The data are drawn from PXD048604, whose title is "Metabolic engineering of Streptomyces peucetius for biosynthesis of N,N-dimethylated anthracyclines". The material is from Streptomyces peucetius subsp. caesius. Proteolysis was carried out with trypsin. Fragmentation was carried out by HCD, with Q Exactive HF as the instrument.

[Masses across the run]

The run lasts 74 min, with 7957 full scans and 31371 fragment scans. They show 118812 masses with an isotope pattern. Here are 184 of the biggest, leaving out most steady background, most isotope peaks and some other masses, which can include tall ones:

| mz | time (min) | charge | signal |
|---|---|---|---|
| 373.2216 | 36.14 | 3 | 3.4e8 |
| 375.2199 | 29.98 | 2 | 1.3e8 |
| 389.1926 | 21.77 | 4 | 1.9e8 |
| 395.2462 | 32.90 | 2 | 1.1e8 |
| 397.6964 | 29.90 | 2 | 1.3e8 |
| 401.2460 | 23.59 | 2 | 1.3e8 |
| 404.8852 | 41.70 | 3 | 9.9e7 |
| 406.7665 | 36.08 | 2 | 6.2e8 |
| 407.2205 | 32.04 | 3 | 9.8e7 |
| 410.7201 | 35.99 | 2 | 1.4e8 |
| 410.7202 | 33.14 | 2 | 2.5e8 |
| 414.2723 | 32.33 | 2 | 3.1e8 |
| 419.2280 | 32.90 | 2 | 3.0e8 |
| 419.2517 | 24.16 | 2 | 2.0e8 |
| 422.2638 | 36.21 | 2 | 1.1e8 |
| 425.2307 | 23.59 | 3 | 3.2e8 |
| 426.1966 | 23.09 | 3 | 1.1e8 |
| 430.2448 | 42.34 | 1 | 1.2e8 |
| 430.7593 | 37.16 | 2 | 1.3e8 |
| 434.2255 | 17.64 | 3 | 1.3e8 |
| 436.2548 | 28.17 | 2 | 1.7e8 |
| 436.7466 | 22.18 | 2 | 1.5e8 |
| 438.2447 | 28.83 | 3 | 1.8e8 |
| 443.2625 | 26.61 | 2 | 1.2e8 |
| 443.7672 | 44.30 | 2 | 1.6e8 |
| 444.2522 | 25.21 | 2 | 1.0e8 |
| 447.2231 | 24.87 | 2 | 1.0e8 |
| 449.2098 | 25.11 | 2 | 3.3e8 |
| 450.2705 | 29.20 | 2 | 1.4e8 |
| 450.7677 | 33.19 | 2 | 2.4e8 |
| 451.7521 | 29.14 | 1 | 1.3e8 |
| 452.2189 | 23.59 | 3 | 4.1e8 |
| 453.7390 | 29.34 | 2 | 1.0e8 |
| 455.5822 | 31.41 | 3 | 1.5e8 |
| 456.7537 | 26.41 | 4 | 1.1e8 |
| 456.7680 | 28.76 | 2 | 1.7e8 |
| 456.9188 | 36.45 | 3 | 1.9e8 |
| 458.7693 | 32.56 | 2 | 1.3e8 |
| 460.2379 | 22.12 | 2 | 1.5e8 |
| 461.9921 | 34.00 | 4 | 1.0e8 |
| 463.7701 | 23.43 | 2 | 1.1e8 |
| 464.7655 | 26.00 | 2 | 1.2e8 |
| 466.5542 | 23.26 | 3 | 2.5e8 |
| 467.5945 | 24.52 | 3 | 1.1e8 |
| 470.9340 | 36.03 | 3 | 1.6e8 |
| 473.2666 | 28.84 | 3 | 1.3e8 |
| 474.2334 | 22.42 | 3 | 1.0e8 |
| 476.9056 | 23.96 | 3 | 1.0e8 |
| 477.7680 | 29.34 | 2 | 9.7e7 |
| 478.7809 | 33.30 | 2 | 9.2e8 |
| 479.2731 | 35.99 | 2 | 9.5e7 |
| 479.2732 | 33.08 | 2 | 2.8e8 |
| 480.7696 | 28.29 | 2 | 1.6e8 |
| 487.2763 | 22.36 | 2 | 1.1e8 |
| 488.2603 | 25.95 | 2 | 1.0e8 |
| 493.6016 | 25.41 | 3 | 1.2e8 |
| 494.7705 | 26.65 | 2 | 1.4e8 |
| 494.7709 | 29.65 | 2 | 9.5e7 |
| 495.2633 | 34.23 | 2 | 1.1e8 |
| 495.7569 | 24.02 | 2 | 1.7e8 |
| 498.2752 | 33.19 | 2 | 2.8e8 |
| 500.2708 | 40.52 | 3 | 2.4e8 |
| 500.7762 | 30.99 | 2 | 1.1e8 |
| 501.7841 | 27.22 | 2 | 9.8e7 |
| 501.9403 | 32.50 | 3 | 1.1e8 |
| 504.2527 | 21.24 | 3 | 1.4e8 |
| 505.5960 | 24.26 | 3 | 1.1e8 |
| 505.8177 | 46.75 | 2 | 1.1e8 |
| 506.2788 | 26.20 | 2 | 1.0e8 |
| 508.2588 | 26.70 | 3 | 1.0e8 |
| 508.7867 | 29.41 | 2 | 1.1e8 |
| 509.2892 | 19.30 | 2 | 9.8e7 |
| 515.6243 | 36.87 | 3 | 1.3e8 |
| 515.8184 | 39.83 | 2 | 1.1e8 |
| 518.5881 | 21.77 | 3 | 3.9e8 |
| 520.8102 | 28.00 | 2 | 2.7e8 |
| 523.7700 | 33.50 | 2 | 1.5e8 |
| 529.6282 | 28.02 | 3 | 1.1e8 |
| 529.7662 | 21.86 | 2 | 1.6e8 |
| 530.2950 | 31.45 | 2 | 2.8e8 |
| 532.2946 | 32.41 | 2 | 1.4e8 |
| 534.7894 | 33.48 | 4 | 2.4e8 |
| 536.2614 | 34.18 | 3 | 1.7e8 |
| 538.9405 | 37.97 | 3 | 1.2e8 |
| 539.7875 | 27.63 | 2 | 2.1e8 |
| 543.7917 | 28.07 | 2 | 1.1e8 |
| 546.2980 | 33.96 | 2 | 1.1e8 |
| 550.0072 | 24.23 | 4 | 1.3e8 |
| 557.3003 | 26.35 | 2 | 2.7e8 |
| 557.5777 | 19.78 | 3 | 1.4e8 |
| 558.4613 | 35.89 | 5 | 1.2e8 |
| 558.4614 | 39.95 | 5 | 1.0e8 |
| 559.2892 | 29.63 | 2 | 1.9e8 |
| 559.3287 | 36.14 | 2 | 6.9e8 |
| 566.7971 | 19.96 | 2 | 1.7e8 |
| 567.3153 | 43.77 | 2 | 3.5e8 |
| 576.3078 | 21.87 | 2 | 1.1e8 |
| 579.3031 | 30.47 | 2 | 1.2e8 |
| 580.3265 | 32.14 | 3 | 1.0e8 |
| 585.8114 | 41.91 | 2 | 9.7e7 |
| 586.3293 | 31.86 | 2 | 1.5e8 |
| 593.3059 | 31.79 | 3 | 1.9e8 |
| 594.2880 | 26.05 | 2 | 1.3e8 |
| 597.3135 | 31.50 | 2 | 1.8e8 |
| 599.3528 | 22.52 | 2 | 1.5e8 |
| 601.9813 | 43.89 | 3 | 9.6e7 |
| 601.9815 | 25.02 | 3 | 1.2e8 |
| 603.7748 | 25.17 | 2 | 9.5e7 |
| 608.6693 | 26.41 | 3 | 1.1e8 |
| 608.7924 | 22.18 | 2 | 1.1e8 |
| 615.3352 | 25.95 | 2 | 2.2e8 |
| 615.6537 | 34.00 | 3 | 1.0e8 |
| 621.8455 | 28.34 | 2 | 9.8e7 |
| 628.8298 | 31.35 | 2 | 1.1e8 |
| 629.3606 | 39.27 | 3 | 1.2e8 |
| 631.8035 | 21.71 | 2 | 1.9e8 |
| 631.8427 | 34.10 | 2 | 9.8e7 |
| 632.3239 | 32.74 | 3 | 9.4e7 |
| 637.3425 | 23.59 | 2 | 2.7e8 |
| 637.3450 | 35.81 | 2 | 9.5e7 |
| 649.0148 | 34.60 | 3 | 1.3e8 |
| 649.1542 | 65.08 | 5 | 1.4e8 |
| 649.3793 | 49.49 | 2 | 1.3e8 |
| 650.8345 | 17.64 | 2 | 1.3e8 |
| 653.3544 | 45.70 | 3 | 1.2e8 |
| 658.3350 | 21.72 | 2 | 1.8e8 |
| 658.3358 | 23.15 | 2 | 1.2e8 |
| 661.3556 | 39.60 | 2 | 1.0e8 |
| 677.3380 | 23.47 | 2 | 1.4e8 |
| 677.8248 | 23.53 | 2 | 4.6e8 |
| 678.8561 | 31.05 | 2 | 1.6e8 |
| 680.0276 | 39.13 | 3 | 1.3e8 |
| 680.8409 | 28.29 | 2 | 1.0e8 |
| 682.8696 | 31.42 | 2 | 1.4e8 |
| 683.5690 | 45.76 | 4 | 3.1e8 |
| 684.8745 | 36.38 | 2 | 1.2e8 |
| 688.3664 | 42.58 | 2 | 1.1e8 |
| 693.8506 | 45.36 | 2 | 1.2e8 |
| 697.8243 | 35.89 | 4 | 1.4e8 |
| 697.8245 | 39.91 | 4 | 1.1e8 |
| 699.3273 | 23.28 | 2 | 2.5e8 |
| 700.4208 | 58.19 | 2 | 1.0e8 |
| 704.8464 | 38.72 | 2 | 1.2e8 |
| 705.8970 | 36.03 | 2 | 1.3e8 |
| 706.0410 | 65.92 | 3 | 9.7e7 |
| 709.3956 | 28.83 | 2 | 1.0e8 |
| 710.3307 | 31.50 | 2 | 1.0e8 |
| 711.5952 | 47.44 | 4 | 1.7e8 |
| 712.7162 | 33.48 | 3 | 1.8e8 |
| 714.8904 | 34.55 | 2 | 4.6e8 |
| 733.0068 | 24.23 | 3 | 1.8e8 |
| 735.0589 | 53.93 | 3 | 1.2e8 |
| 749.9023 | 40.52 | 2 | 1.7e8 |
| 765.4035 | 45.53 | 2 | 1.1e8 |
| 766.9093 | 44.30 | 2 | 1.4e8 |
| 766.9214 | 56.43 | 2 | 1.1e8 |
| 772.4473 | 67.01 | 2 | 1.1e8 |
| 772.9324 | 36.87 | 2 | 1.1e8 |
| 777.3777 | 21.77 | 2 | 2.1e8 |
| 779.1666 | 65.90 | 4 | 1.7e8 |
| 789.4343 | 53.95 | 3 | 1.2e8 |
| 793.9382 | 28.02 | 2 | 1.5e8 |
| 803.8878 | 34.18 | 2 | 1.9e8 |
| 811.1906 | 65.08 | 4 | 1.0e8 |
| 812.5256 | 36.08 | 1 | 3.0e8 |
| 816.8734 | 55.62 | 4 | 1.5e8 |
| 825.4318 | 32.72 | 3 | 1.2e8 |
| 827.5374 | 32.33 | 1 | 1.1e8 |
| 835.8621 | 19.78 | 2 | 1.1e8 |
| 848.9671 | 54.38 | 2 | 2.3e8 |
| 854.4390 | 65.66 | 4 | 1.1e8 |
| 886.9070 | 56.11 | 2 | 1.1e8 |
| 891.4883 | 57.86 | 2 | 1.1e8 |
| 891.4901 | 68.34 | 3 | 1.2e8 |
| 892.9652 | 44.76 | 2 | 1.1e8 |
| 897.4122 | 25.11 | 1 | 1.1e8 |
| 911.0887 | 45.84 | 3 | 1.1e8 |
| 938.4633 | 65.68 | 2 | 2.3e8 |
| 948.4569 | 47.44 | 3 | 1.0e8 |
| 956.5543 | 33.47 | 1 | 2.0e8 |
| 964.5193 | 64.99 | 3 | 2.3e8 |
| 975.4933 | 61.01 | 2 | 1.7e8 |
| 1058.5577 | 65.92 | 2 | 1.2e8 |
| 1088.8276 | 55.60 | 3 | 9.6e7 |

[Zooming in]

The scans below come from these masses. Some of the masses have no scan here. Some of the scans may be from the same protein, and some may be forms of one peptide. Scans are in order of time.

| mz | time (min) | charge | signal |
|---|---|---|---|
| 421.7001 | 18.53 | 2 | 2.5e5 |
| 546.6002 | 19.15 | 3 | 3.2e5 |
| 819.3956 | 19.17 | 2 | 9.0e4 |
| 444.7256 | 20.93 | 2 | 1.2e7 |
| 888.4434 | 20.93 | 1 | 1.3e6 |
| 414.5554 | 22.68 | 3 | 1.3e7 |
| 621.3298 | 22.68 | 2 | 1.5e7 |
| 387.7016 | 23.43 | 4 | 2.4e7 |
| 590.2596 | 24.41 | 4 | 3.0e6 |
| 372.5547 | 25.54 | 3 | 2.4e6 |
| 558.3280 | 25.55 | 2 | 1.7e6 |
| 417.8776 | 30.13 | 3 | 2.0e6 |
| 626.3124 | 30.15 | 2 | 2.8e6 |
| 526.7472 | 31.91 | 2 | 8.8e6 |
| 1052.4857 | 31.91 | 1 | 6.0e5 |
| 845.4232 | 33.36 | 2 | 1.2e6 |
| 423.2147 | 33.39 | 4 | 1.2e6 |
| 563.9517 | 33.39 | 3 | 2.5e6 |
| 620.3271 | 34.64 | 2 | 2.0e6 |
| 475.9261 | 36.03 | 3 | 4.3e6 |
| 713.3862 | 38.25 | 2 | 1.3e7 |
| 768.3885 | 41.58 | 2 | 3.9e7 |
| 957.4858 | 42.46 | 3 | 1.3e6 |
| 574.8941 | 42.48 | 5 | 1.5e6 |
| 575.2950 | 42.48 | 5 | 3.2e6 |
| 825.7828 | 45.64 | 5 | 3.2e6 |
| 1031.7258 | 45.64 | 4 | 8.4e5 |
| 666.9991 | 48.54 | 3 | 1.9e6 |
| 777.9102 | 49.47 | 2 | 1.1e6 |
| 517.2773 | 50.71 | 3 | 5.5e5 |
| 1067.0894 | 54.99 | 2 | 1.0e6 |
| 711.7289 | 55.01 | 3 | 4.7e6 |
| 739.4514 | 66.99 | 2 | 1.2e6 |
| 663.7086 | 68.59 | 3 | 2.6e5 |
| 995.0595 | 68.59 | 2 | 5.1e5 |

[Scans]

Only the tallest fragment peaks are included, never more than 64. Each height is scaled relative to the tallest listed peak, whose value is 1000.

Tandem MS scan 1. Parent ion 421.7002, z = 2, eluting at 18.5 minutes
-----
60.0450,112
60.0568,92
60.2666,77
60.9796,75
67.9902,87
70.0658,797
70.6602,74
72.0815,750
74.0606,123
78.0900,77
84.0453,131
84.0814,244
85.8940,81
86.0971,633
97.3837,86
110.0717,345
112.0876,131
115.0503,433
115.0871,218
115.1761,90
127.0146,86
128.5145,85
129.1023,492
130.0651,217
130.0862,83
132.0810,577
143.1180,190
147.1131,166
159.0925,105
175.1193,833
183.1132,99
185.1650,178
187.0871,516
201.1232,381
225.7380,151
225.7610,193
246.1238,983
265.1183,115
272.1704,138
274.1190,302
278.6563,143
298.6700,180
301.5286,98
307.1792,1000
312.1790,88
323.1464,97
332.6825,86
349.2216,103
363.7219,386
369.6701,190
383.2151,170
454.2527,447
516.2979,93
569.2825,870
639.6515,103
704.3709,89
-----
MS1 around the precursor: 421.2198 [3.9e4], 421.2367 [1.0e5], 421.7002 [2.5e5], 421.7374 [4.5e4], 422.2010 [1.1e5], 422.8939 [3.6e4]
Ions assigned:
175.1193: y1
312.1790: y2
383.2151: y3
454.2527: y4
569.2825: y5
274.1190: b2
369.6701: y6-17^2
60.0450: a1
246.1238: a2
110.0717: imm(H)
112.0876: imm(R-17)
159.0925: imm(W)
Interpretation: SWDAAHR, near certain, 99%

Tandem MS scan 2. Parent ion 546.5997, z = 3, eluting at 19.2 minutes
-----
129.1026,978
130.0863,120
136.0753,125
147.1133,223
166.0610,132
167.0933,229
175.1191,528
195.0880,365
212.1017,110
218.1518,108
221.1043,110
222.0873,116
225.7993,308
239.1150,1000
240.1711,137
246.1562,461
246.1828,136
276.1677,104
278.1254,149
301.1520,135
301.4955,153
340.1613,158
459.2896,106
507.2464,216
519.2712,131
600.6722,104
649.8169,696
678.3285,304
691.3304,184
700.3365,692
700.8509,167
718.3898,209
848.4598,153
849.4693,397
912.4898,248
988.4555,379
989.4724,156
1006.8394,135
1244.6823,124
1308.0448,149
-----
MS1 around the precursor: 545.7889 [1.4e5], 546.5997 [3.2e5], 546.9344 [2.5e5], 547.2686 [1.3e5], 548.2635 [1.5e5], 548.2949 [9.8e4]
Ions assigned:
175.1191: y1
246.1562: y2
691.3304: y6
988.4555: y9
649.8169: y12^2
700.3365: y13^2
239.1150: b2
340.1613: b3
221.1043: b2-18
Interpretation: THTPGRPEAC(cam)VGEAR, very likely, 90%
From: Heme chaperone HemW (hemW, A0ABY6I515)

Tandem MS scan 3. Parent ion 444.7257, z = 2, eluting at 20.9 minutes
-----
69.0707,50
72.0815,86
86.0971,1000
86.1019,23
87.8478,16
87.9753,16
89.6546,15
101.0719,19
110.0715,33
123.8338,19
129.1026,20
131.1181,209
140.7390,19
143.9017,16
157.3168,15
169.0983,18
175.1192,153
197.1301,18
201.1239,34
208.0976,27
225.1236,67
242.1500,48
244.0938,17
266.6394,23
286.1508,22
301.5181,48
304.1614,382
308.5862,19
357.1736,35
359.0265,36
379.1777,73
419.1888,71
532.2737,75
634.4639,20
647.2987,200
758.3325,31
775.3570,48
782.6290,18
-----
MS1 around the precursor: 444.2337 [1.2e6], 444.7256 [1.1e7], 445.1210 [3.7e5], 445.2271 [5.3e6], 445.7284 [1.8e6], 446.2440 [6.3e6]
Ions assigned:
175.1192: y1
304.1614: y2
419.1888: y3
532.2737: y4
266.6394: y4^2
647.2987: y5
775.3570: y6
242.1500: b2
357.1736: b3
286.1508: y2-18
758.3325: y6-17
379.1777: y6-18^2
225.1236: b2-17
244.0938: int QD
86.0971: imm(L/I)
101.0719: imm(Q)
Interpretation: IQDIDER, near certain, 99%
From: Cytochrome bc1 complex Rieske iron-sulfur subunit (OGH68_09435, A0ABY6I6T7)

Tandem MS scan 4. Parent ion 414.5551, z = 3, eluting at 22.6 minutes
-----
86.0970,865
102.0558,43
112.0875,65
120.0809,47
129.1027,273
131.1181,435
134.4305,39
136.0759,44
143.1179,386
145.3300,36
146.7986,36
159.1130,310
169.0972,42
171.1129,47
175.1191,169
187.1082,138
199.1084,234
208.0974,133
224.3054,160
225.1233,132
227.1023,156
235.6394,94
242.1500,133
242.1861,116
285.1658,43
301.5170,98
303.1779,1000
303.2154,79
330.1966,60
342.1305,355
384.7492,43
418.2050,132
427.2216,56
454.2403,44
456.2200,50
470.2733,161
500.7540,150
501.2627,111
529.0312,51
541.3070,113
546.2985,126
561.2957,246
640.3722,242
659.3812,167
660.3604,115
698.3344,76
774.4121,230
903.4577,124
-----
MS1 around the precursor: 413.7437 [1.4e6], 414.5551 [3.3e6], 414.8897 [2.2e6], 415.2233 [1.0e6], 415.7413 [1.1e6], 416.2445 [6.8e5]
Ions assigned:
175.1191: y1
303.1779: y2
418.2050: y3
546.2985: y4
659.3812: y5
330.1966: y5^2
774.4121: y6
903.4577: y7
500.7540: y8^2
242.1500: b2
285.1658: y2-18
225.1233: b2-17
199.1084: int PE-28
227.1023: int PE
242.1861: int IK
342.1305: int PED
698.3344: int PEDIKD
86.0970: imm(L/I)
102.0558: imm(E)
112.0875: imm(R-17)
Interpretation: LQPEDIKDQR, near certain, 99%
From: Cytochrome bc1 complex Rieske iron-sulfur subunit (OGH68_09435, A0ABY6I6T7)

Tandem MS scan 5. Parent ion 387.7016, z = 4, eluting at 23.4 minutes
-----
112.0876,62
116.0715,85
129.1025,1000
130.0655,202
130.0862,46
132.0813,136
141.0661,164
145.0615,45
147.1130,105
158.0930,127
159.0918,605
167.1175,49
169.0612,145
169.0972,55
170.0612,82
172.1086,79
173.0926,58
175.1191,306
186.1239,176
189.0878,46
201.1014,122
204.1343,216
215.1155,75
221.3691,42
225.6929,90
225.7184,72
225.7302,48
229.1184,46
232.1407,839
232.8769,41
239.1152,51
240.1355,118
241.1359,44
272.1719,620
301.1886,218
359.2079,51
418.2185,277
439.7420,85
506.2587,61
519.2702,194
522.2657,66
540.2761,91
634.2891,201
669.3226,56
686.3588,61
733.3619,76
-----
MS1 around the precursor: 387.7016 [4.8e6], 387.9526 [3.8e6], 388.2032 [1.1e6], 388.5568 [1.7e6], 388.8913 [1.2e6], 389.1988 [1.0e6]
Ions assigned: -
Interpretation: unknown

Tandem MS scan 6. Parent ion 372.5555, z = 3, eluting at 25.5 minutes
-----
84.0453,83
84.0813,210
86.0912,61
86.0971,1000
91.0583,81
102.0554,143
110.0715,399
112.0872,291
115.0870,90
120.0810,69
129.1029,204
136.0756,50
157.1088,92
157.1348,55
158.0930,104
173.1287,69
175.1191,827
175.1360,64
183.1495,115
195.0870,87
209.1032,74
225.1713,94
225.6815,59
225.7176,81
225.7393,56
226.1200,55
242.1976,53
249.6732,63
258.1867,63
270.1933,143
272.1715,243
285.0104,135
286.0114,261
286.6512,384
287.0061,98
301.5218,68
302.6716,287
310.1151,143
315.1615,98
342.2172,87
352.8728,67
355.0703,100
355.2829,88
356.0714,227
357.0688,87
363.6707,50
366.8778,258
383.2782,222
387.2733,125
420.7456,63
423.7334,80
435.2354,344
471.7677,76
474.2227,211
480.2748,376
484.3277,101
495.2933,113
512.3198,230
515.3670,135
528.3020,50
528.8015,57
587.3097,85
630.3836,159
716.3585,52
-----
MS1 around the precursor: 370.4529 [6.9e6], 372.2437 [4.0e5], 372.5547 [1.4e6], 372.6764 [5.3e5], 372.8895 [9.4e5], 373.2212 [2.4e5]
Ions assigned:
175.1191: y1
302.6716: y4^2
423.7334: y6^2
480.2748: y7^2
270.1933: b2
383.2782: b3
512.3198: b4
157.1088: y1-18
158.0930: y1-17
474.2227: y3-17
587.3097: y4-17
716.3585: y5-17
471.7677: y7-17^2
495.2933: b4-17
242.1976: a2
355.2829: a3
484.3277: a4
366.8778: precursor-17^3
84.0453: imm(E-18)
86.0971: imm(L/I)
102.0554: imm(E)
112.0872: imm(R-17)
Interpretation: RLIELC(cam)RR, near certain, 99%

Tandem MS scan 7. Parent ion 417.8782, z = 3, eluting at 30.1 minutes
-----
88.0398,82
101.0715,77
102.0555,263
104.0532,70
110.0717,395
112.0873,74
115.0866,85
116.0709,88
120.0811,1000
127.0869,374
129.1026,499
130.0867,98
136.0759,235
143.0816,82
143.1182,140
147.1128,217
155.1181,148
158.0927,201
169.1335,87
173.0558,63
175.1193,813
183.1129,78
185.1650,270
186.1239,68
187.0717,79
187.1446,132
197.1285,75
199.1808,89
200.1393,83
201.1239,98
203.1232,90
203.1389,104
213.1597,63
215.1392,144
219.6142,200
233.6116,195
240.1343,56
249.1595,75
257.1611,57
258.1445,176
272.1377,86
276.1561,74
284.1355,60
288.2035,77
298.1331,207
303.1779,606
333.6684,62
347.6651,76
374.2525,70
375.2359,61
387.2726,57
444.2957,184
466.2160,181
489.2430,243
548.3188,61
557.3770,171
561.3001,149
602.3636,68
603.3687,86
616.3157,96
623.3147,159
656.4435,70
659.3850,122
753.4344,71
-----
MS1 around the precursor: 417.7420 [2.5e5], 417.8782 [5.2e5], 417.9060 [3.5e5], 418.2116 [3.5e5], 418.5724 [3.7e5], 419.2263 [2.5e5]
Ions assigned:
175.1193: y1
303.1779: y3
489.2430: y5
200.1393: b2
616.3157: b6
158.0927: y1-17
183.1129: b2-17
88.0398: imm(D)
104.0532: imm(M)
112.0873: imm(R-17)
120.0811: imm(F)
Interpretation: AKVMADFADGAR, very likely, 90%
From: Cytochrome bc1 complex Rieske iron-sulfur subunit (OGH68_09435, A0ABY6I6T7)

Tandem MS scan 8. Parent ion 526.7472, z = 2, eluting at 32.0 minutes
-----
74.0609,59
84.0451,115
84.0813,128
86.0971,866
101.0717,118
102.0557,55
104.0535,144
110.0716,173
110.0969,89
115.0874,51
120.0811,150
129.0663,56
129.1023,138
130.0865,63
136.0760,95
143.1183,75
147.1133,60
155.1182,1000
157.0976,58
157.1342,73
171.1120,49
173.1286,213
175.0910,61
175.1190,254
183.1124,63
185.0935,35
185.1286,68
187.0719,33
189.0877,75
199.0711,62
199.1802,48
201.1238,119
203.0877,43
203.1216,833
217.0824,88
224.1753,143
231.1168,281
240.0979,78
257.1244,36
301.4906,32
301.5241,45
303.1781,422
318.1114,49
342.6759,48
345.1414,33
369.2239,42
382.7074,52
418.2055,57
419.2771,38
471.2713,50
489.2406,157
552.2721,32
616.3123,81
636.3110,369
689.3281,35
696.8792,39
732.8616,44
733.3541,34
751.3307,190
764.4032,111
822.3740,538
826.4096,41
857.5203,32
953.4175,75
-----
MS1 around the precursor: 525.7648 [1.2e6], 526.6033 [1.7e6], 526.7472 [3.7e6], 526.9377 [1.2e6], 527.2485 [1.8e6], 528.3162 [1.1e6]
Relative to scan 7, this peptide measures about 199.13 Da lighter. Recurring here: that scan's y1, y3 and y5.
Ions assigned:
175.1190: y1
303.1781: y3
418.2055: y4
489.2406: y5
636.3110: y6
751.3307: y7
822.3740: y8
953.4175: y9
231.1168: b2
203.1216: a2
318.1114: int MAD
104.0535: imm(M)
120.0811: imm(F)
Interpretation: VMADFADGAR, near certain, 99%
From: Cytochrome bc1 complex Rieske iron-sulfur subunit (OGH68_09435, A0ABY6I6T7)

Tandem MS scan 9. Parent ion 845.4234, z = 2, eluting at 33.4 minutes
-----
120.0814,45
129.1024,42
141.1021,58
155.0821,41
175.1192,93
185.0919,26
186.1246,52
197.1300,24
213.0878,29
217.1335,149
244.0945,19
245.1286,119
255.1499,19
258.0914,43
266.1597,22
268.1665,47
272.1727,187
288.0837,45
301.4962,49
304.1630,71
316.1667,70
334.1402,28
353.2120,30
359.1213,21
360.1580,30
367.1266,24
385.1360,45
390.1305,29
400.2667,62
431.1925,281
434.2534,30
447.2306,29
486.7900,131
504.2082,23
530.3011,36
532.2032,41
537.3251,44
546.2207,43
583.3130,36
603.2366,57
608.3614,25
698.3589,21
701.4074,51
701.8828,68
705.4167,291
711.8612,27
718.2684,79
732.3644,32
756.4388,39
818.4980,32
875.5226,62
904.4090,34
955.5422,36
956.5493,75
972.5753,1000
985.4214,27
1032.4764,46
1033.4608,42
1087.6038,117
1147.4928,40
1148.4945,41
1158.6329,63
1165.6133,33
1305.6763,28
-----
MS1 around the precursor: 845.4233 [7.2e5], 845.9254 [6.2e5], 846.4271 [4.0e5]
Ions assigned:
175.1192: y1
272.1727: y2
400.2667: y3
537.3251: y4
608.3614: y5
705.4167: y6
818.4980: y7
875.5226: y8
972.5753: y9
486.7900: y9^2
1087.6038: y10
1158.6329: y11
701.8828: y13^2
288.0837: b3
385.1360: b4
532.2032: b5
603.2366: b6
718.2684: b7
985.4214: b10
955.5422: y9-17
367.1266: b4-18
504.2082: a5
155.0821: int PG
185.0919: int DP-28
213.0878: int DP
217.1335: int PF-28
245.1286: int PF
266.1597: int HK
268.1665: int PGL
316.1667: int PFA
334.1402: int FAD
360.1580: int DPF
431.1925: int DPFA
434.2534: int PAHK
120.0814: imm(F)
Interpretation: GDDPFADPGLPAHKPR, near certain, 99%
From: Cytochrome bc1 complex Rieske iron-sulfur subunit (OGH68_09435, A0ABY6I6T7)

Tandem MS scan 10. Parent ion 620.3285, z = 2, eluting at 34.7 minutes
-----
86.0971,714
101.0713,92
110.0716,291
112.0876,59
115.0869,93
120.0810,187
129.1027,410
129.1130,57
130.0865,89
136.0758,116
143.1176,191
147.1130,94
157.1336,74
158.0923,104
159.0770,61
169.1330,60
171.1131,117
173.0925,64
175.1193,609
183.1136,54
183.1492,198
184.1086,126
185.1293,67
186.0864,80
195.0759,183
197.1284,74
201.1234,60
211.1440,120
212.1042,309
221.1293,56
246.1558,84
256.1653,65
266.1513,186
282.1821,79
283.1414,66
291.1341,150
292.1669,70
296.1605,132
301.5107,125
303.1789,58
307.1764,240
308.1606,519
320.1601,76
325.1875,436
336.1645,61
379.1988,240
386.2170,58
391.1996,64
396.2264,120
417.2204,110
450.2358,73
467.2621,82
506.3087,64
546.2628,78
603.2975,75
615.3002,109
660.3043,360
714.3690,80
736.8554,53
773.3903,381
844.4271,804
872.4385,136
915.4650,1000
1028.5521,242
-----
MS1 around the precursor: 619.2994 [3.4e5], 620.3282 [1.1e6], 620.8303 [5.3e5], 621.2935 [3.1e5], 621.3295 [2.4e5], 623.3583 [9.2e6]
Ions assigned:
175.1193: y1
303.1789: y2
417.2204: y3
546.2628: y4
660.3043: y5
773.3903: y6
844.4271: y7
915.4650: y8
1028.5521: y9
212.1042: b2
325.1875: b3
396.2264: b4
467.2621: b5
158.0923: y1-17
195.0759: b2-17
307.1764: b3-18
308.1606: b3-17
379.1988: b4-17
450.2358: b5-17
184.1086: a2
157.1336: int LA-28
183.1492: int PL-28
185.1293: int LA
211.1440: int PL
256.1653: int LAA
282.1821: int PLA
86.0971: imm(L/I)
101.0713: imm(Q)
112.0876: imm(R-17)
129.1130: imm(R)
Interpretation: NPLAALNENQR, near certain, 99%

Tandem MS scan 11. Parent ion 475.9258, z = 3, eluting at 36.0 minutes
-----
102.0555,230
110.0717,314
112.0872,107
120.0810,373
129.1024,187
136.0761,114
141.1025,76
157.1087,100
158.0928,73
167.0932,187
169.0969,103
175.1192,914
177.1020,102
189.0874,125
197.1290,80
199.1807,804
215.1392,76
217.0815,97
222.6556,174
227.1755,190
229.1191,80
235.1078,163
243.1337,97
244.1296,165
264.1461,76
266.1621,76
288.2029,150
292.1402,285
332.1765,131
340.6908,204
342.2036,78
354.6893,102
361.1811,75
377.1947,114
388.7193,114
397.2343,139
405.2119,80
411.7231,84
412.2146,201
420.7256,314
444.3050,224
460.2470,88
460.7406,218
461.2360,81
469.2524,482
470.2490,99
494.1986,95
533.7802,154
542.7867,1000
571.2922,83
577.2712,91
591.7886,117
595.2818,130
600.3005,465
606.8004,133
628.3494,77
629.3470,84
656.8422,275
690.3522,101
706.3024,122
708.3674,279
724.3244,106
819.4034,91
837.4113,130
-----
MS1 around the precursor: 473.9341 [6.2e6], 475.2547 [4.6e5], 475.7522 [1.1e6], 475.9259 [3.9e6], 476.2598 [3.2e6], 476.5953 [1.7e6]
Ions assigned:
175.1192: y1
444.3050: y3
222.6556: y3^2
420.7256: y6^2
469.2524: y7^2
542.7867: y8^2
600.3005: y9^2
656.8422: y10^2
227.1755: b2
342.2036: b3
157.1087: y1-18
158.0928: y1-17
628.3494: y5-18
411.7231: y6-18^2
412.2146: y6-17^2
460.2470: y7-18^2
460.7406: y7-17^2
533.7802: y8-18^2
591.7886: y9-17^2
199.1807: a2
470.2490: precursor-17^3
229.1191: int LD
264.1461: int PH(cam)-28
292.1402: int PH(cam)
494.1986: int PH(cam)SD
110.0717: imm(H)
112.0872: imm(R-17)
120.0810: imm(F)
Interpretation: ILDFPH(cam)SDLRR, likely, 70% / ILDFPHSD(cam)LRR, long shot, 5%
Localization is not certain.

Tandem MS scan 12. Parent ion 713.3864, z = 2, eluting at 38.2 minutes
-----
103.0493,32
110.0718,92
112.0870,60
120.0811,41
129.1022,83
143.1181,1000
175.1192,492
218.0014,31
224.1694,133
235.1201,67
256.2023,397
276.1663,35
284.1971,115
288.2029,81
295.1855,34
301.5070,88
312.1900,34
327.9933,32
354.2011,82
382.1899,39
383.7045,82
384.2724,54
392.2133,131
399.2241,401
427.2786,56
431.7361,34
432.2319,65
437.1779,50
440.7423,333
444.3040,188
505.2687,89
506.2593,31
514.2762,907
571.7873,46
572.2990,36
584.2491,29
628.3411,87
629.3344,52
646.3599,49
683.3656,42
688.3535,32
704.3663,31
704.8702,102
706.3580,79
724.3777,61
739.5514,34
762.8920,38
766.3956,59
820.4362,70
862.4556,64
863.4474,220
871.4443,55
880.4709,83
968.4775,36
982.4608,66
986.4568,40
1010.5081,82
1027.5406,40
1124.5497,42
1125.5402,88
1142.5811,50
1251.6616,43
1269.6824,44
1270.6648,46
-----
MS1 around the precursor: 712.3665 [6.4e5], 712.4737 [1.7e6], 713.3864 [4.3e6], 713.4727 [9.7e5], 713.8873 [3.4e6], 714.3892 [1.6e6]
Ions assigned:
175.1192: y1
444.3040: y3
646.3599: y5
392.2133: y6^2
880.4709: y7
440.7423: y7^2
1027.5406: y8
514.2762: y8^2
1142.5811: y9
571.7873: y9^2
628.3411: y10^2
284.1971: b2
399.2241: b3
982.4608: b8
1251.6616: b10
427.2786: y3-17
629.3344: y5-17
766.3956: y6-17
383.7045: y6-17^2
862.4556: y7-18
863.4474: y7-17
431.7361: y7-18^2
432.2319: y7-17^2
1010.5081: y8-17
505.2687: y8-18^2
1124.5497: y9-18
1125.5402: y9-17
143.1181: a1
256.2023: a2
704.3663: precursor-18^2
704.8702: precursor-17^2
235.1201: int PH
382.1899: int FPH
437.1779: int PHSD
110.0718: imm(H)
112.0870: imm(R-17)
120.0811: imm(F)
Interpretation: (cam)-ILDFPHSDLRR, likely, 75%

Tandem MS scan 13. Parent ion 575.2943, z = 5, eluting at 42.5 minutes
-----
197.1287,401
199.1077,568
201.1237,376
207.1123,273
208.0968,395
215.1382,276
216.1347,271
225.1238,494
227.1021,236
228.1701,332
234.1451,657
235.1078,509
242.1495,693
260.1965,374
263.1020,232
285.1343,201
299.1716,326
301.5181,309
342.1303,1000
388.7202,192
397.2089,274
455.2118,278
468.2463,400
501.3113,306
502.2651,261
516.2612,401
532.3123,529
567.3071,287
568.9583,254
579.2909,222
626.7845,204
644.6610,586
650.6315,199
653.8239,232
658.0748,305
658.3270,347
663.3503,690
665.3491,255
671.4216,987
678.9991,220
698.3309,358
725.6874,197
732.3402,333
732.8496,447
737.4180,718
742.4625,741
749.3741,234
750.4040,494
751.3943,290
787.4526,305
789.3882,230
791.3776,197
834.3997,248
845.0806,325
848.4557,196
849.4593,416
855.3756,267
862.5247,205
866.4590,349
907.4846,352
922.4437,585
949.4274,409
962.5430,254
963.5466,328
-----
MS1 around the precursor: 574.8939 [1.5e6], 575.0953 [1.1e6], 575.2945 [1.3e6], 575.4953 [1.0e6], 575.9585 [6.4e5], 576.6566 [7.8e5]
Ions assigned:
234.1451: y2
397.2089: y3
199.1077: y3^2
567.3071: y5
737.4180: y7
866.4590: y8
502.2651: y9^2
644.6610: y16^3
242.1495: b2
468.2463: b4
216.1347: y2-18
848.4557: y8-18
225.1238: b2-17
922.4437: b8-17
789.3882: b13-17^2
342.1303: int PED
455.2118: int PEDI
698.3309: int PEDIKD
849.4593: y8-18 M+1
Interpretation: LQPEDIKDQRELEWSHEGIVAYSK picked at isotope +2, very likely, 90%
From: Cytochrome bc1 complex Rieske iron-sulfur subunit (OGH68_09435, A0ABY6I6T7)

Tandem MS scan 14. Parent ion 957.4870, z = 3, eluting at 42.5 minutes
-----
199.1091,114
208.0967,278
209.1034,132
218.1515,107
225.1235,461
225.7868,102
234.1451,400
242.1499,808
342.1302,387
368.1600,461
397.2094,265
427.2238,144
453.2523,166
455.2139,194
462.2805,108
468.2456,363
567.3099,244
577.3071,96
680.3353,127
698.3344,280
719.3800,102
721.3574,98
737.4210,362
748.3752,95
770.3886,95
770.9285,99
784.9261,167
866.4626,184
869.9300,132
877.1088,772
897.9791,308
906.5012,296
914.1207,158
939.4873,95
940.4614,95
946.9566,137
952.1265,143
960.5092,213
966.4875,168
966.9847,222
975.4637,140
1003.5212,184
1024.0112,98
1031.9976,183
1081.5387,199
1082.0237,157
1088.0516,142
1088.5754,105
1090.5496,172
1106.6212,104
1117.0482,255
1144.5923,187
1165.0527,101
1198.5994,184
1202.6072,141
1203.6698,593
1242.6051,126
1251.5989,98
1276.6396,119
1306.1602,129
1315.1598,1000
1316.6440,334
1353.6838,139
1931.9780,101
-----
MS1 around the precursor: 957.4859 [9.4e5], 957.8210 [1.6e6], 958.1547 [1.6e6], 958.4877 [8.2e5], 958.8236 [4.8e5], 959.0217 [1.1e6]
Compared with scan 4, the neutral mass is about 1628.80 Da heavier. The peaks in common include that scan's b2. Moved by the same mass, divided by the ion's charge: scan 4's y2 to 1931.9780 (y16 here), y5^2 to 1144.5923 (y19^2 here), y8^2 to 1315.1598 (y22^2 here).
Ions assigned:
234.1451: y2
397.2094: y3
199.1091: y3^2
567.3099: y5
737.4210: y7
866.4626: y8
1003.5212: y9
1090.5496: y10
1276.6396: y11
1931.9780: y16
966.4875: y16^2
1024.0112: y17^2
1088.0516: y18^2
1144.5923: y19^2
1315.1598: y22^2
877.1088: y22^3
242.1499: b2
468.2456: b4
939.4873: b8
1306.1602: y22-18^2
225.1235: b2-17
1353.6838: b23-18^2
342.1302: int PED
455.2139: int PEDI
698.3344: int PEDIKD
966.9847: y16^2 M+1
Interpretation: LQPEDIKDQRELEWSHEGIVAYSK, near certain, 99%
From: Cytochrome bc1 complex Rieske iron-sulfur subunit (OGH68_09435, A0ABY6I6T7)

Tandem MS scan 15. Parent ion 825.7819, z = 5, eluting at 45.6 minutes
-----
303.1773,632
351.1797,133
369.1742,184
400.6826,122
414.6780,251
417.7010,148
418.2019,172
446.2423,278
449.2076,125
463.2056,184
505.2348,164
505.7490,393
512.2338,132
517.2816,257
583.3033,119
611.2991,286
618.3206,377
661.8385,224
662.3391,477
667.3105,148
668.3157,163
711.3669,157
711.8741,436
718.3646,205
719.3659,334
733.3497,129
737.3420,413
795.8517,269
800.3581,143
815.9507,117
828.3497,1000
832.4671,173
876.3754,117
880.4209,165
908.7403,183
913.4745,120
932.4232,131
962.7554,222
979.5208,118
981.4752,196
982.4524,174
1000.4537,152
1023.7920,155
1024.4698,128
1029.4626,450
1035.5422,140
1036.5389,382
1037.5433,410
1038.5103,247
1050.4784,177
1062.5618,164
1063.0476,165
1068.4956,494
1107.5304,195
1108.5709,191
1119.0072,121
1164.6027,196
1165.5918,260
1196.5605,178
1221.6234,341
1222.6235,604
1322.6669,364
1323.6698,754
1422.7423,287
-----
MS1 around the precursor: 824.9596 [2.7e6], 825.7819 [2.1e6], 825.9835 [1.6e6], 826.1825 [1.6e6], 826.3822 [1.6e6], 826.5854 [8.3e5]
Ions assigned:
303.1773: y3
418.2019: y4
505.2348: y5
618.3206: y6
733.3497: y7
880.4209: y8
981.4752: y9
1068.4956: y10
1196.5605: y11
667.3105: y12^2
795.8517: y14^2
932.4232: y16^2
1050.4784: y18^2
1119.0072: y19^2
962.7554: y24^3
1000.4537: y25^3
1029.4626: y26^3
512.2338: b4
611.2991: b5
668.3157: b6
828.3497: b7
414.6780: b7^2
463.2056: b8^2
583.3033: a5
800.3581: a7
Interpretation: IC(cam)THVGC(cam)PISLYEQQTHHVLC(cam)PC(cam)HQSTFDLSDGAR picked at isotope +1, near certain, 98%
From: Cytochrome bc1 complex Rieske iron-sulfur subunit (OGH68_09435, A0ABY6I6T7)

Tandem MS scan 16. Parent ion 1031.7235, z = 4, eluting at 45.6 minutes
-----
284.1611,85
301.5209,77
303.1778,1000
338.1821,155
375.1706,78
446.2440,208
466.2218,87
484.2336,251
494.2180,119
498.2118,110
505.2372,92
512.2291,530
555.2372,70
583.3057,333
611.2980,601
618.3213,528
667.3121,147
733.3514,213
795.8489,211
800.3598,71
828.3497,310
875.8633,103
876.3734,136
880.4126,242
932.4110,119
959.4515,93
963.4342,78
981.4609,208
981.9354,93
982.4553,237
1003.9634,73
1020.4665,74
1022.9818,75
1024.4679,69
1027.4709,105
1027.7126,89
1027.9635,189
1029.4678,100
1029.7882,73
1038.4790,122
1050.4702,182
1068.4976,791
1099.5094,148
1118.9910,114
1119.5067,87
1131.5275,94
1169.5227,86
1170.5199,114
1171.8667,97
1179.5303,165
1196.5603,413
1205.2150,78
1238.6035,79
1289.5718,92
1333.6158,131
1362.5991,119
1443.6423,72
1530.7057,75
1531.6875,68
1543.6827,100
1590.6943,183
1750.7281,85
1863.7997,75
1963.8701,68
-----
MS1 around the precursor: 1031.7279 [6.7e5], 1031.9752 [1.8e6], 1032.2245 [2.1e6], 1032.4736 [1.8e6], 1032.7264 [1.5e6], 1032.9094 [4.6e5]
Ions assigned:
303.1778: y3
505.2372: y5
618.3213: y6
733.3514: y7
880.4126: y8
981.4609: y9
1068.4976: y10
1196.5603: y11
1333.6158: y12
667.3121: y12^2
1590.6943: y14
795.8489: y14^2
1750.7281: y15
875.8633: y15^2
1863.7997: y16
932.4110: y16^2
981.9354: y17^2
1050.4702: y18^2
1118.9910: y19^2
1169.5227: y20^2
1443.6423: y24^2
1543.6827: y26^2
1029.4678: y26^3
1099.5094: y28^3
1171.8667: y30^3
375.1706: b3
512.2291: b4
611.2980: b5
828.3497: b7
1038.4790: b9
1238.6035: b11
1530.7057: b13
1179.5303: y11-17
494.2180: b4-18
1020.4665: b9-18
1003.9634: b17-18^2
484.2336: a4
583.3057: a5
800.3598: a7
1027.4709: precursor-17^4
338.1821: int THV
498.2118: int C(cam)THV
1027.7126: precursor-17^4 M+1
1027.9635: precursor-17^4 M+2
Interpretation: IC(cam)THVGC(cam)PISLYEQQTHHVLC(cam)PC(cam)HQSTFDLSDGAR, near certain, 99%
From: Cytochrome bc1 complex Rieske iron-sulfur subunit (OGH68_09435, A0ABY6I6T7)

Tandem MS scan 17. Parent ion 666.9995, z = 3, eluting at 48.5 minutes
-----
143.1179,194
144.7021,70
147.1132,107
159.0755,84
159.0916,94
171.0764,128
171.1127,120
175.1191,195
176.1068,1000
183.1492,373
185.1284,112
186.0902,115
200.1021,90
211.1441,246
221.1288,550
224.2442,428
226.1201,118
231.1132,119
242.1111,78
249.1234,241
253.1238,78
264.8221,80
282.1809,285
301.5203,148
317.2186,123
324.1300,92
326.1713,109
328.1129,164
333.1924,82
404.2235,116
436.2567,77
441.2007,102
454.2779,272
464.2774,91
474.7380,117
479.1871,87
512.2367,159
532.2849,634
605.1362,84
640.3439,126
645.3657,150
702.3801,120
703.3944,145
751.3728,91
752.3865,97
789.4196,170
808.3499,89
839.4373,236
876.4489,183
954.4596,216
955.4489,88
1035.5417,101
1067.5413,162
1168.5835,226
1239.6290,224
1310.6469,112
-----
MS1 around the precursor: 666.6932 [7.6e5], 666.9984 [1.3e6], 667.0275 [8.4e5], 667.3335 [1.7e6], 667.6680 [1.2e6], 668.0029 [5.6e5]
Ions assigned:
147.1132: y1
317.2186: y3
454.2779: y4
640.3439: y6
839.4373: y8
954.4596: y9
1067.5413: y10
1168.5835: y11
1239.6290: y12
1310.6469: y13
249.1234: b2
751.3728: y7-17
752.3865: y15-17^2
231.1132: b2-18
221.1288: a2
282.1809: int PLA
324.1300: int ADH
326.1713: int DPL
328.1129: int DDP
441.2007: int DDPL
Interpretation: FTDDPLAATLDAQADHAVK, near certain, 99%

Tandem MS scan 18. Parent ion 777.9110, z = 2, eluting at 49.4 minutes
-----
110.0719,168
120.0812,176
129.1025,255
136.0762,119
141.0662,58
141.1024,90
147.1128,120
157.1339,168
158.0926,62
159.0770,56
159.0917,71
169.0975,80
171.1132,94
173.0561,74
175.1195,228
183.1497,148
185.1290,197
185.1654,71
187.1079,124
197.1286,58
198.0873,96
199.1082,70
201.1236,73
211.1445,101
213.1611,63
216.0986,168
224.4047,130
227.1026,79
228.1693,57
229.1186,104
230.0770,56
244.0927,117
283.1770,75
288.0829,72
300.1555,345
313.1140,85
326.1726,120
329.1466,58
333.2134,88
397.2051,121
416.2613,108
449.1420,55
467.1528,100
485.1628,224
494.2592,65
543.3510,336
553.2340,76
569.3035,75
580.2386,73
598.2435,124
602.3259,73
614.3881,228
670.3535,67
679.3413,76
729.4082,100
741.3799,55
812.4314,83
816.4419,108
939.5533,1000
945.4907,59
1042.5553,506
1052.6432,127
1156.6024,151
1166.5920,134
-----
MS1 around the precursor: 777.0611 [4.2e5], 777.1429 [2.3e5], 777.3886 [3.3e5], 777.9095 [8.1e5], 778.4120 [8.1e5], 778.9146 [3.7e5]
Ions assigned:
147.1128: y1
333.2134: y3
543.3510: y5
614.3881: y6
729.4082: y7
939.5533: y9
1052.6432: y10
173.0561: b2
288.0829: b3
129.1025: y1-18
228.1693: y2-18
485.1628: b6-18
598.2435: b7-18
198.0873: int GGT-18
216.0986: int GGT
230.0770: int GDG
300.1555: int LDA
326.1726: int PLD
494.2592: int PLDAP
Interpretation: N(deam)GDGGTLPLDAPISVK, very likely, 90%

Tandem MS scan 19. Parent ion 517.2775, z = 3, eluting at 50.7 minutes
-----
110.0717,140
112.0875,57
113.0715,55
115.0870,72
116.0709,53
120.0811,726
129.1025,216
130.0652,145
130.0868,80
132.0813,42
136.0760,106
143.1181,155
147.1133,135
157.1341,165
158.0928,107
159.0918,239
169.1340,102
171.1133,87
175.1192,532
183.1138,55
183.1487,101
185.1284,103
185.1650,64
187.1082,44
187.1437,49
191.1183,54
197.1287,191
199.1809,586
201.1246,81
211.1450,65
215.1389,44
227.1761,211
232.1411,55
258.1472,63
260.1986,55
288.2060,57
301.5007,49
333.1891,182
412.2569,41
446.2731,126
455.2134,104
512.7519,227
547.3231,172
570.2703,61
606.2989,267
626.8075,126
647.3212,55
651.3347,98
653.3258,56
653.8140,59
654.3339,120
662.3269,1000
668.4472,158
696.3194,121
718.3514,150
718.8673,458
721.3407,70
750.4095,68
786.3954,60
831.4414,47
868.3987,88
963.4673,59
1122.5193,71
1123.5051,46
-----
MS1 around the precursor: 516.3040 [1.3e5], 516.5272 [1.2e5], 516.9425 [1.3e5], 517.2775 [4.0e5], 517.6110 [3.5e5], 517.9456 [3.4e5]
Ions assigned:
175.1192: y1
606.2989: y5
868.3987: y7
512.7519: y8^2
570.2703: y9^2
626.8075: y10^2
662.3269: y11^2
718.8673: y12^2
227.1761: b2
158.0928: y1-17
653.3258: y11-18^2
653.8140: y11-17^2
199.1809: a2
157.1341: int LA-28
185.1284: int LA
112.0875: imm(R-17)
120.0811: imm(F)
159.0918: imm(W)
Interpretation: ILALDRFDGTSWR, near certain, 99%
From: DUF3488 and transglutaminase-like domain-containing protein (OGH68_09155, A0ABY6I3S4)

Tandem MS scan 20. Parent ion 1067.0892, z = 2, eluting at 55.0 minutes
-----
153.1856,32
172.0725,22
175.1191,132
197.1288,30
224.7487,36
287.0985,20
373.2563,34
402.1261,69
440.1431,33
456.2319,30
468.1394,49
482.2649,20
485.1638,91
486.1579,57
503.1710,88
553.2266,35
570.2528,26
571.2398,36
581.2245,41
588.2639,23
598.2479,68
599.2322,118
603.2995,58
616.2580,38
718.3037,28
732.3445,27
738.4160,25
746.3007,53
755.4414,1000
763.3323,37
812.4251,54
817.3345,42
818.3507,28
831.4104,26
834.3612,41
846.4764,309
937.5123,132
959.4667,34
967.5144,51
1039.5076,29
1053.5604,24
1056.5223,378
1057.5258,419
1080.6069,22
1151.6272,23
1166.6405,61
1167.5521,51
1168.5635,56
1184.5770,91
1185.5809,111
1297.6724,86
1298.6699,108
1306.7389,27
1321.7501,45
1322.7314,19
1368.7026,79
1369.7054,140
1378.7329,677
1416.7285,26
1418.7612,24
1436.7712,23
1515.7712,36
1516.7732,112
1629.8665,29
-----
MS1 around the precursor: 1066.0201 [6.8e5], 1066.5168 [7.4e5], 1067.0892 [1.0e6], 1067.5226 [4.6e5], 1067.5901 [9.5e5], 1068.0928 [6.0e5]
Ions assigned:
175.1191: y1
373.2563: y3
755.4414: y7
967.5144: y9
1080.6069: y10
1321.7501: y13
1436.7712: y14
846.4764: y16^2
812.4251: b8
1053.5604: b11
1166.6405: b12
1378.7329: b14
738.4160: y7-17
1418.7612: y14-18
197.1288: int PV
482.2649: int PVGEV
Interpretation: AIAADVRDVAALPDPVGEVVR, very likely, 90%

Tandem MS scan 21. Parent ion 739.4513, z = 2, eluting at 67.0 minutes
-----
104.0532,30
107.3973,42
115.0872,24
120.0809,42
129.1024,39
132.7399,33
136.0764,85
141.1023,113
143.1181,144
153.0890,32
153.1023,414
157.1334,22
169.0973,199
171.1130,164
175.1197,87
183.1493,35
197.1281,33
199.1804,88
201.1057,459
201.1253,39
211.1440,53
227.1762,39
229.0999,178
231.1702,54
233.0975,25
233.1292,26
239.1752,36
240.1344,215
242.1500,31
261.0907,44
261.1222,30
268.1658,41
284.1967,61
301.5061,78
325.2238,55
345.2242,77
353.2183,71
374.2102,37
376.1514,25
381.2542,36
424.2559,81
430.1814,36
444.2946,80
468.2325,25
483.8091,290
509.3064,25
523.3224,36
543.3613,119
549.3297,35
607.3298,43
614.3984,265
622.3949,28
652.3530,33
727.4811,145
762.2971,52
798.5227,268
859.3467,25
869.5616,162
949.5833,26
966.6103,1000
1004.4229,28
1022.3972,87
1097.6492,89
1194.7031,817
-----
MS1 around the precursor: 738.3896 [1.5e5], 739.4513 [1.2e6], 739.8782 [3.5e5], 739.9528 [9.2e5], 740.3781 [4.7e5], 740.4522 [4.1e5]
Ions assigned:
175.1197: y1
345.2242: y3
444.2946: y4
543.3613: y5
614.3984: y6
727.4811: y7
798.5227: y8
869.5616: y9
966.6103: y10
483.8091: y10^2
1097.6492: y11
549.3297: y11^2
1194.7031: y12
171.1130: b2
284.1967: b3
381.2542: b4
949.5833: y10-17
153.1023: b2-18
143.1181: a2
141.1023: int PA-28
169.0973: int PA
183.1493: int IP-28
199.1804: int LI-28
201.1057: int PM-28
211.1440: int IP
227.1762: int LI
229.0999: int PM
240.1344: int PAA
353.2183: int PAAL
424.2559: int PAALA
523.3224: int PAALAV
104.0532: imm(M)
Interpretation: GLIPMPAALAVVGLR, near certain, 99%

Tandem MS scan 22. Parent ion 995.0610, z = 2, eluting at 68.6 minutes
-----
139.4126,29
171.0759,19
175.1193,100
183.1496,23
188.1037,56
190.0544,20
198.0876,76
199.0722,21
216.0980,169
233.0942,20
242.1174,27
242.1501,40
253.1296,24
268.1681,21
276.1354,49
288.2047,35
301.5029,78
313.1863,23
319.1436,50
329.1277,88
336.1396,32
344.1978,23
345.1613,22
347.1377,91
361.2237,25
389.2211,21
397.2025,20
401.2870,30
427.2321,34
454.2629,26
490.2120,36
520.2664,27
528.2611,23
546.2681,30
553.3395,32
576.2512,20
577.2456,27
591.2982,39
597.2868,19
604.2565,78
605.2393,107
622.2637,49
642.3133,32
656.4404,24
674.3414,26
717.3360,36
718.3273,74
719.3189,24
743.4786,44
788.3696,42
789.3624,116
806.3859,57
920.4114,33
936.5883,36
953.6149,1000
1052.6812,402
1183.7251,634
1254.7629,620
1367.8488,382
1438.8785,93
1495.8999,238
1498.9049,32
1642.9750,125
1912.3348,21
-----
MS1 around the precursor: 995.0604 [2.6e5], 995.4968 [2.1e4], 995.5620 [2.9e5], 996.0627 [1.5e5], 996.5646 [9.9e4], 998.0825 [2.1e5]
Ions assigned:
175.1193: y1
288.2047: y2
401.2870: y3
656.4404: y6
743.4786: y7
953.6149: y9
1052.6812: y10
1183.7251: y11
1254.7629: y12
1367.8488: y13
1438.8785: y14
1495.8999: y15
1642.9750: y16
216.0980: b2
347.1377: b3
622.2637: b6
806.3859: b8
936.5883: y9-17
198.0876: b2-18
199.0722: b2-17
329.1277: b3-18
604.2565: b6-18
605.2393: b6-17
717.3360: b7-18
718.3273: b7-17
788.3696: b8-18
789.3624: b8-17
188.1037: a2
319.1436: a3
233.0942: int TM
242.1501: int GAL
276.1354: int FGA
313.1863: int GALA
336.1396: int MFG
389.2211: int FGAL
454.2629: int PLSGV
Interpretation: NTMFGALAMVPLSGVVLLR, near certain, 99%
From: Cytochrome bc1 complex Rieske iron-sulfur subunit (OGH68_09435, A0ABY6I6T7)

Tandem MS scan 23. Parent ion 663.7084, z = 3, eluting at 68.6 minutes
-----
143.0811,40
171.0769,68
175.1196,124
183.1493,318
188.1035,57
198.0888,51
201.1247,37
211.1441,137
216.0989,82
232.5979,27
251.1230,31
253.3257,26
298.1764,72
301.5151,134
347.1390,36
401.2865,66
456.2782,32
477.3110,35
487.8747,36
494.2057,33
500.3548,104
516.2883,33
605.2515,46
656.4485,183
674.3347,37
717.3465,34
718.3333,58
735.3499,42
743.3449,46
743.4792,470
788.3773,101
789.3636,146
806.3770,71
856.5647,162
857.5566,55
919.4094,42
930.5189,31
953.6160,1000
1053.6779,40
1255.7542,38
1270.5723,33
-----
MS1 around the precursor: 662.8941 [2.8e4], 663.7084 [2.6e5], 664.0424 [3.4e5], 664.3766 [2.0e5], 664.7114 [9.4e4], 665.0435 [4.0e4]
The same neutral mass as scan 22, at another charge and at about the same time. The peaks in common include that scan's b2, b3, y1, y3, y6, y7 and y9.
Ions assigned:
175.1196: y1
401.2865: y3
500.3548: y4
656.4485: y6
743.4792: y7
856.5647: y8
953.6160: y9
477.3110: y9^2
216.0989: b2
347.1390: b3
494.2057: b4
735.3499: b7
198.0888: b2-18
717.3465: b7-18
718.3333: b7-17
788.3773: b8-18
789.3636: b8-17
919.4094: b9-18
188.1035: a2
183.1493: int PL-28
201.1247: int LS
211.1441: int PL
298.1764: int PLS
Interpretation: NTMFGALAMVPLSGVVLLR, near certain, 99%
From: Cytochrome bc1 complex Rieske iron-sulfur subunit (OGH68_09435, A0ABY6I6T7)

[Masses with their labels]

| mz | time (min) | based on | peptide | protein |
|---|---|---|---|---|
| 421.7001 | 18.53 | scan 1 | SWDAAHR | - |
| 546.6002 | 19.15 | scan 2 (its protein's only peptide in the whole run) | THTPGRPEAC(cam)VGEAR | hemW (rests on one peptide) |
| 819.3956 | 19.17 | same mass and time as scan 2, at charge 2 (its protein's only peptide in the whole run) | THTPGRPEAC(cam)VGEAR | hemW (rests on one peptide) |
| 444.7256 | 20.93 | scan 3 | IQDIDER | Cytochrome bc1 complex Rieske iron-sulfur subunit (A0ABY6I6T7) |
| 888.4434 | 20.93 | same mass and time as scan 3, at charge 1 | IQDIDER | Cytochrome bc1 complex Rieske iron-sulfur subunit (A0ABY6I6T7) |
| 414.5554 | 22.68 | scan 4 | LQPEDIKDQR | Cytochrome bc1 complex Rieske iron-sulfur subunit (A0ABY6I6T7) |
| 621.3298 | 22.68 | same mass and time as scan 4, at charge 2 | LQPEDIKDQR | Cytochrome bc1 complex Rieske iron-sulfur subunit (A0ABY6I6T7) |
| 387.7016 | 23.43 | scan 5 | unknown | - |
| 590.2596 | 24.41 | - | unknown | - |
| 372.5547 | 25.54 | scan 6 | RLIELC(cam)RR | - |
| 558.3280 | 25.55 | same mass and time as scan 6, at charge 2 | RLIELC(cam)RR | - |
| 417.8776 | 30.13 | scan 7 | AKVMADFADGAR | Cytochrome bc1 complex Rieske iron-sulfur subunit (A0ABY6I6T7) |
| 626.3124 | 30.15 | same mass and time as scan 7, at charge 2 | AKVMADFADGAR | Cytochrome bc1 complex Rieske iron-sulfur subunit (A0ABY6I6T7) |
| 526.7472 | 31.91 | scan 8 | VMADFADGAR | Cytochrome bc1 complex Rieske iron-sulfur subunit (A0ABY6I6T7) |
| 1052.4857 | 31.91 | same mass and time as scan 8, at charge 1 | VMADFADGAR | Cytochrome bc1 complex Rieske iron-sulfur subunit (A0ABY6I6T7) |
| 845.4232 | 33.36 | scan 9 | GDDPFADPGLPAHKPR | Cytochrome bc1 complex Rieske iron-sulfur subunit (A0ABY6I6T7) |
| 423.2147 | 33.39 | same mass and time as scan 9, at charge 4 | GDDPFADPGLPAHKPR | Cytochrome bc1 complex Rieske iron-sulfur subunit (A0ABY6I6T7) |
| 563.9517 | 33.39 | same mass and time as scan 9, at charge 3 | GDDPFADPGLPAHKPR | Cytochrome bc1 complex Rieske iron-sulfur subunit (A0ABY6I6T7) |
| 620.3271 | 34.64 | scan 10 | NPLAALNENQR | - |
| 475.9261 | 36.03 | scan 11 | ILDFPH(cam)SDLRR (uncertain) | - |
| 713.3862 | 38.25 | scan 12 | (cam)-ILDFPHSDLRR (uncertain) | - |
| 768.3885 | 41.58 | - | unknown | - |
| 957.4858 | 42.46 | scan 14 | LQPEDIKDQRELEWSHEGIVAYSK | Cytochrome bc1 complex Rieske iron-sulfur subunit (A0ABY6I6T7) |
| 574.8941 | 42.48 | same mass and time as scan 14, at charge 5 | LQPEDIKDQRELEWSHEGIVAYSK | Cytochrome bc1 complex Rieske iron-sulfur subunit (A0ABY6I6T7) |
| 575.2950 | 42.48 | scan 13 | LQPEDIKDQRELEWSHEGIVAYSK picked at isotope +2 | Cytochrome bc1 complex Rieske iron-sulfur subunit (A0ABY6I6T7) |
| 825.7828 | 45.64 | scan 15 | IC(cam)THVGC(cam)PISLYEQQTHHVLC(cam)PC(cam)HQSTFDLSDGAR picked at isotope +1 | Cytochrome bc1 complex Rieske iron-sulfur subunit (A0ABY6I6T7) |
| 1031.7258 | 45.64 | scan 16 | IC(cam)THVGC(cam)PISLYEQQTHHVLC(cam)PC(cam)HQSTFDLSDGAR | Cytochrome bc1 complex Rieske iron-sulfur subunit (A0ABY6I6T7) |
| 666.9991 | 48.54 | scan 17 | FTDDPLAATLDAQADHAVK | - |
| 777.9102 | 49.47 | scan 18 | N(deam)GDGGTLPLDAPISVK | - |
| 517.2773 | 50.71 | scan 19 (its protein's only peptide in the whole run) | ILALDRFDGTSWR | DUF3488 and transglutaminase-like domain-containing protein (A0ABY6I3S4) (rests on one peptide) |
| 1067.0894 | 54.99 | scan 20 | AIAADVRDVAALPDPVGEVVR | - |
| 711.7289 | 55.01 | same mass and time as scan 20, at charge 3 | AIAADVRDVAALPDPVGEVVR | - |
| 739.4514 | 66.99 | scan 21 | GLIPMPAALAVVGLR | - |
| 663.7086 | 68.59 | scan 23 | NTMFGALAMVPLSGVVLLR | Cytochrome bc1 complex Rieske iron-sulfur subunit (A0ABY6I6T7) |
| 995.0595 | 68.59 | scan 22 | NTMFGALAMVPLSGVVLLR | Cytochrome bc1 complex Rieske iron-sulfur subunit (A0ABY6I6T7) |

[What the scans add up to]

- Scans 3, 4, 7, 8, 9, 13, 14, 15, 16, 22 and 23: 8 peptides of Cytochrome bc1 complex Rieske iron-sulfur subunit (OGH68_09435, A0ABY6I6T7). These scans cover residues 33-55, 149-160, 172-190 and 259-317 of its 358 residues.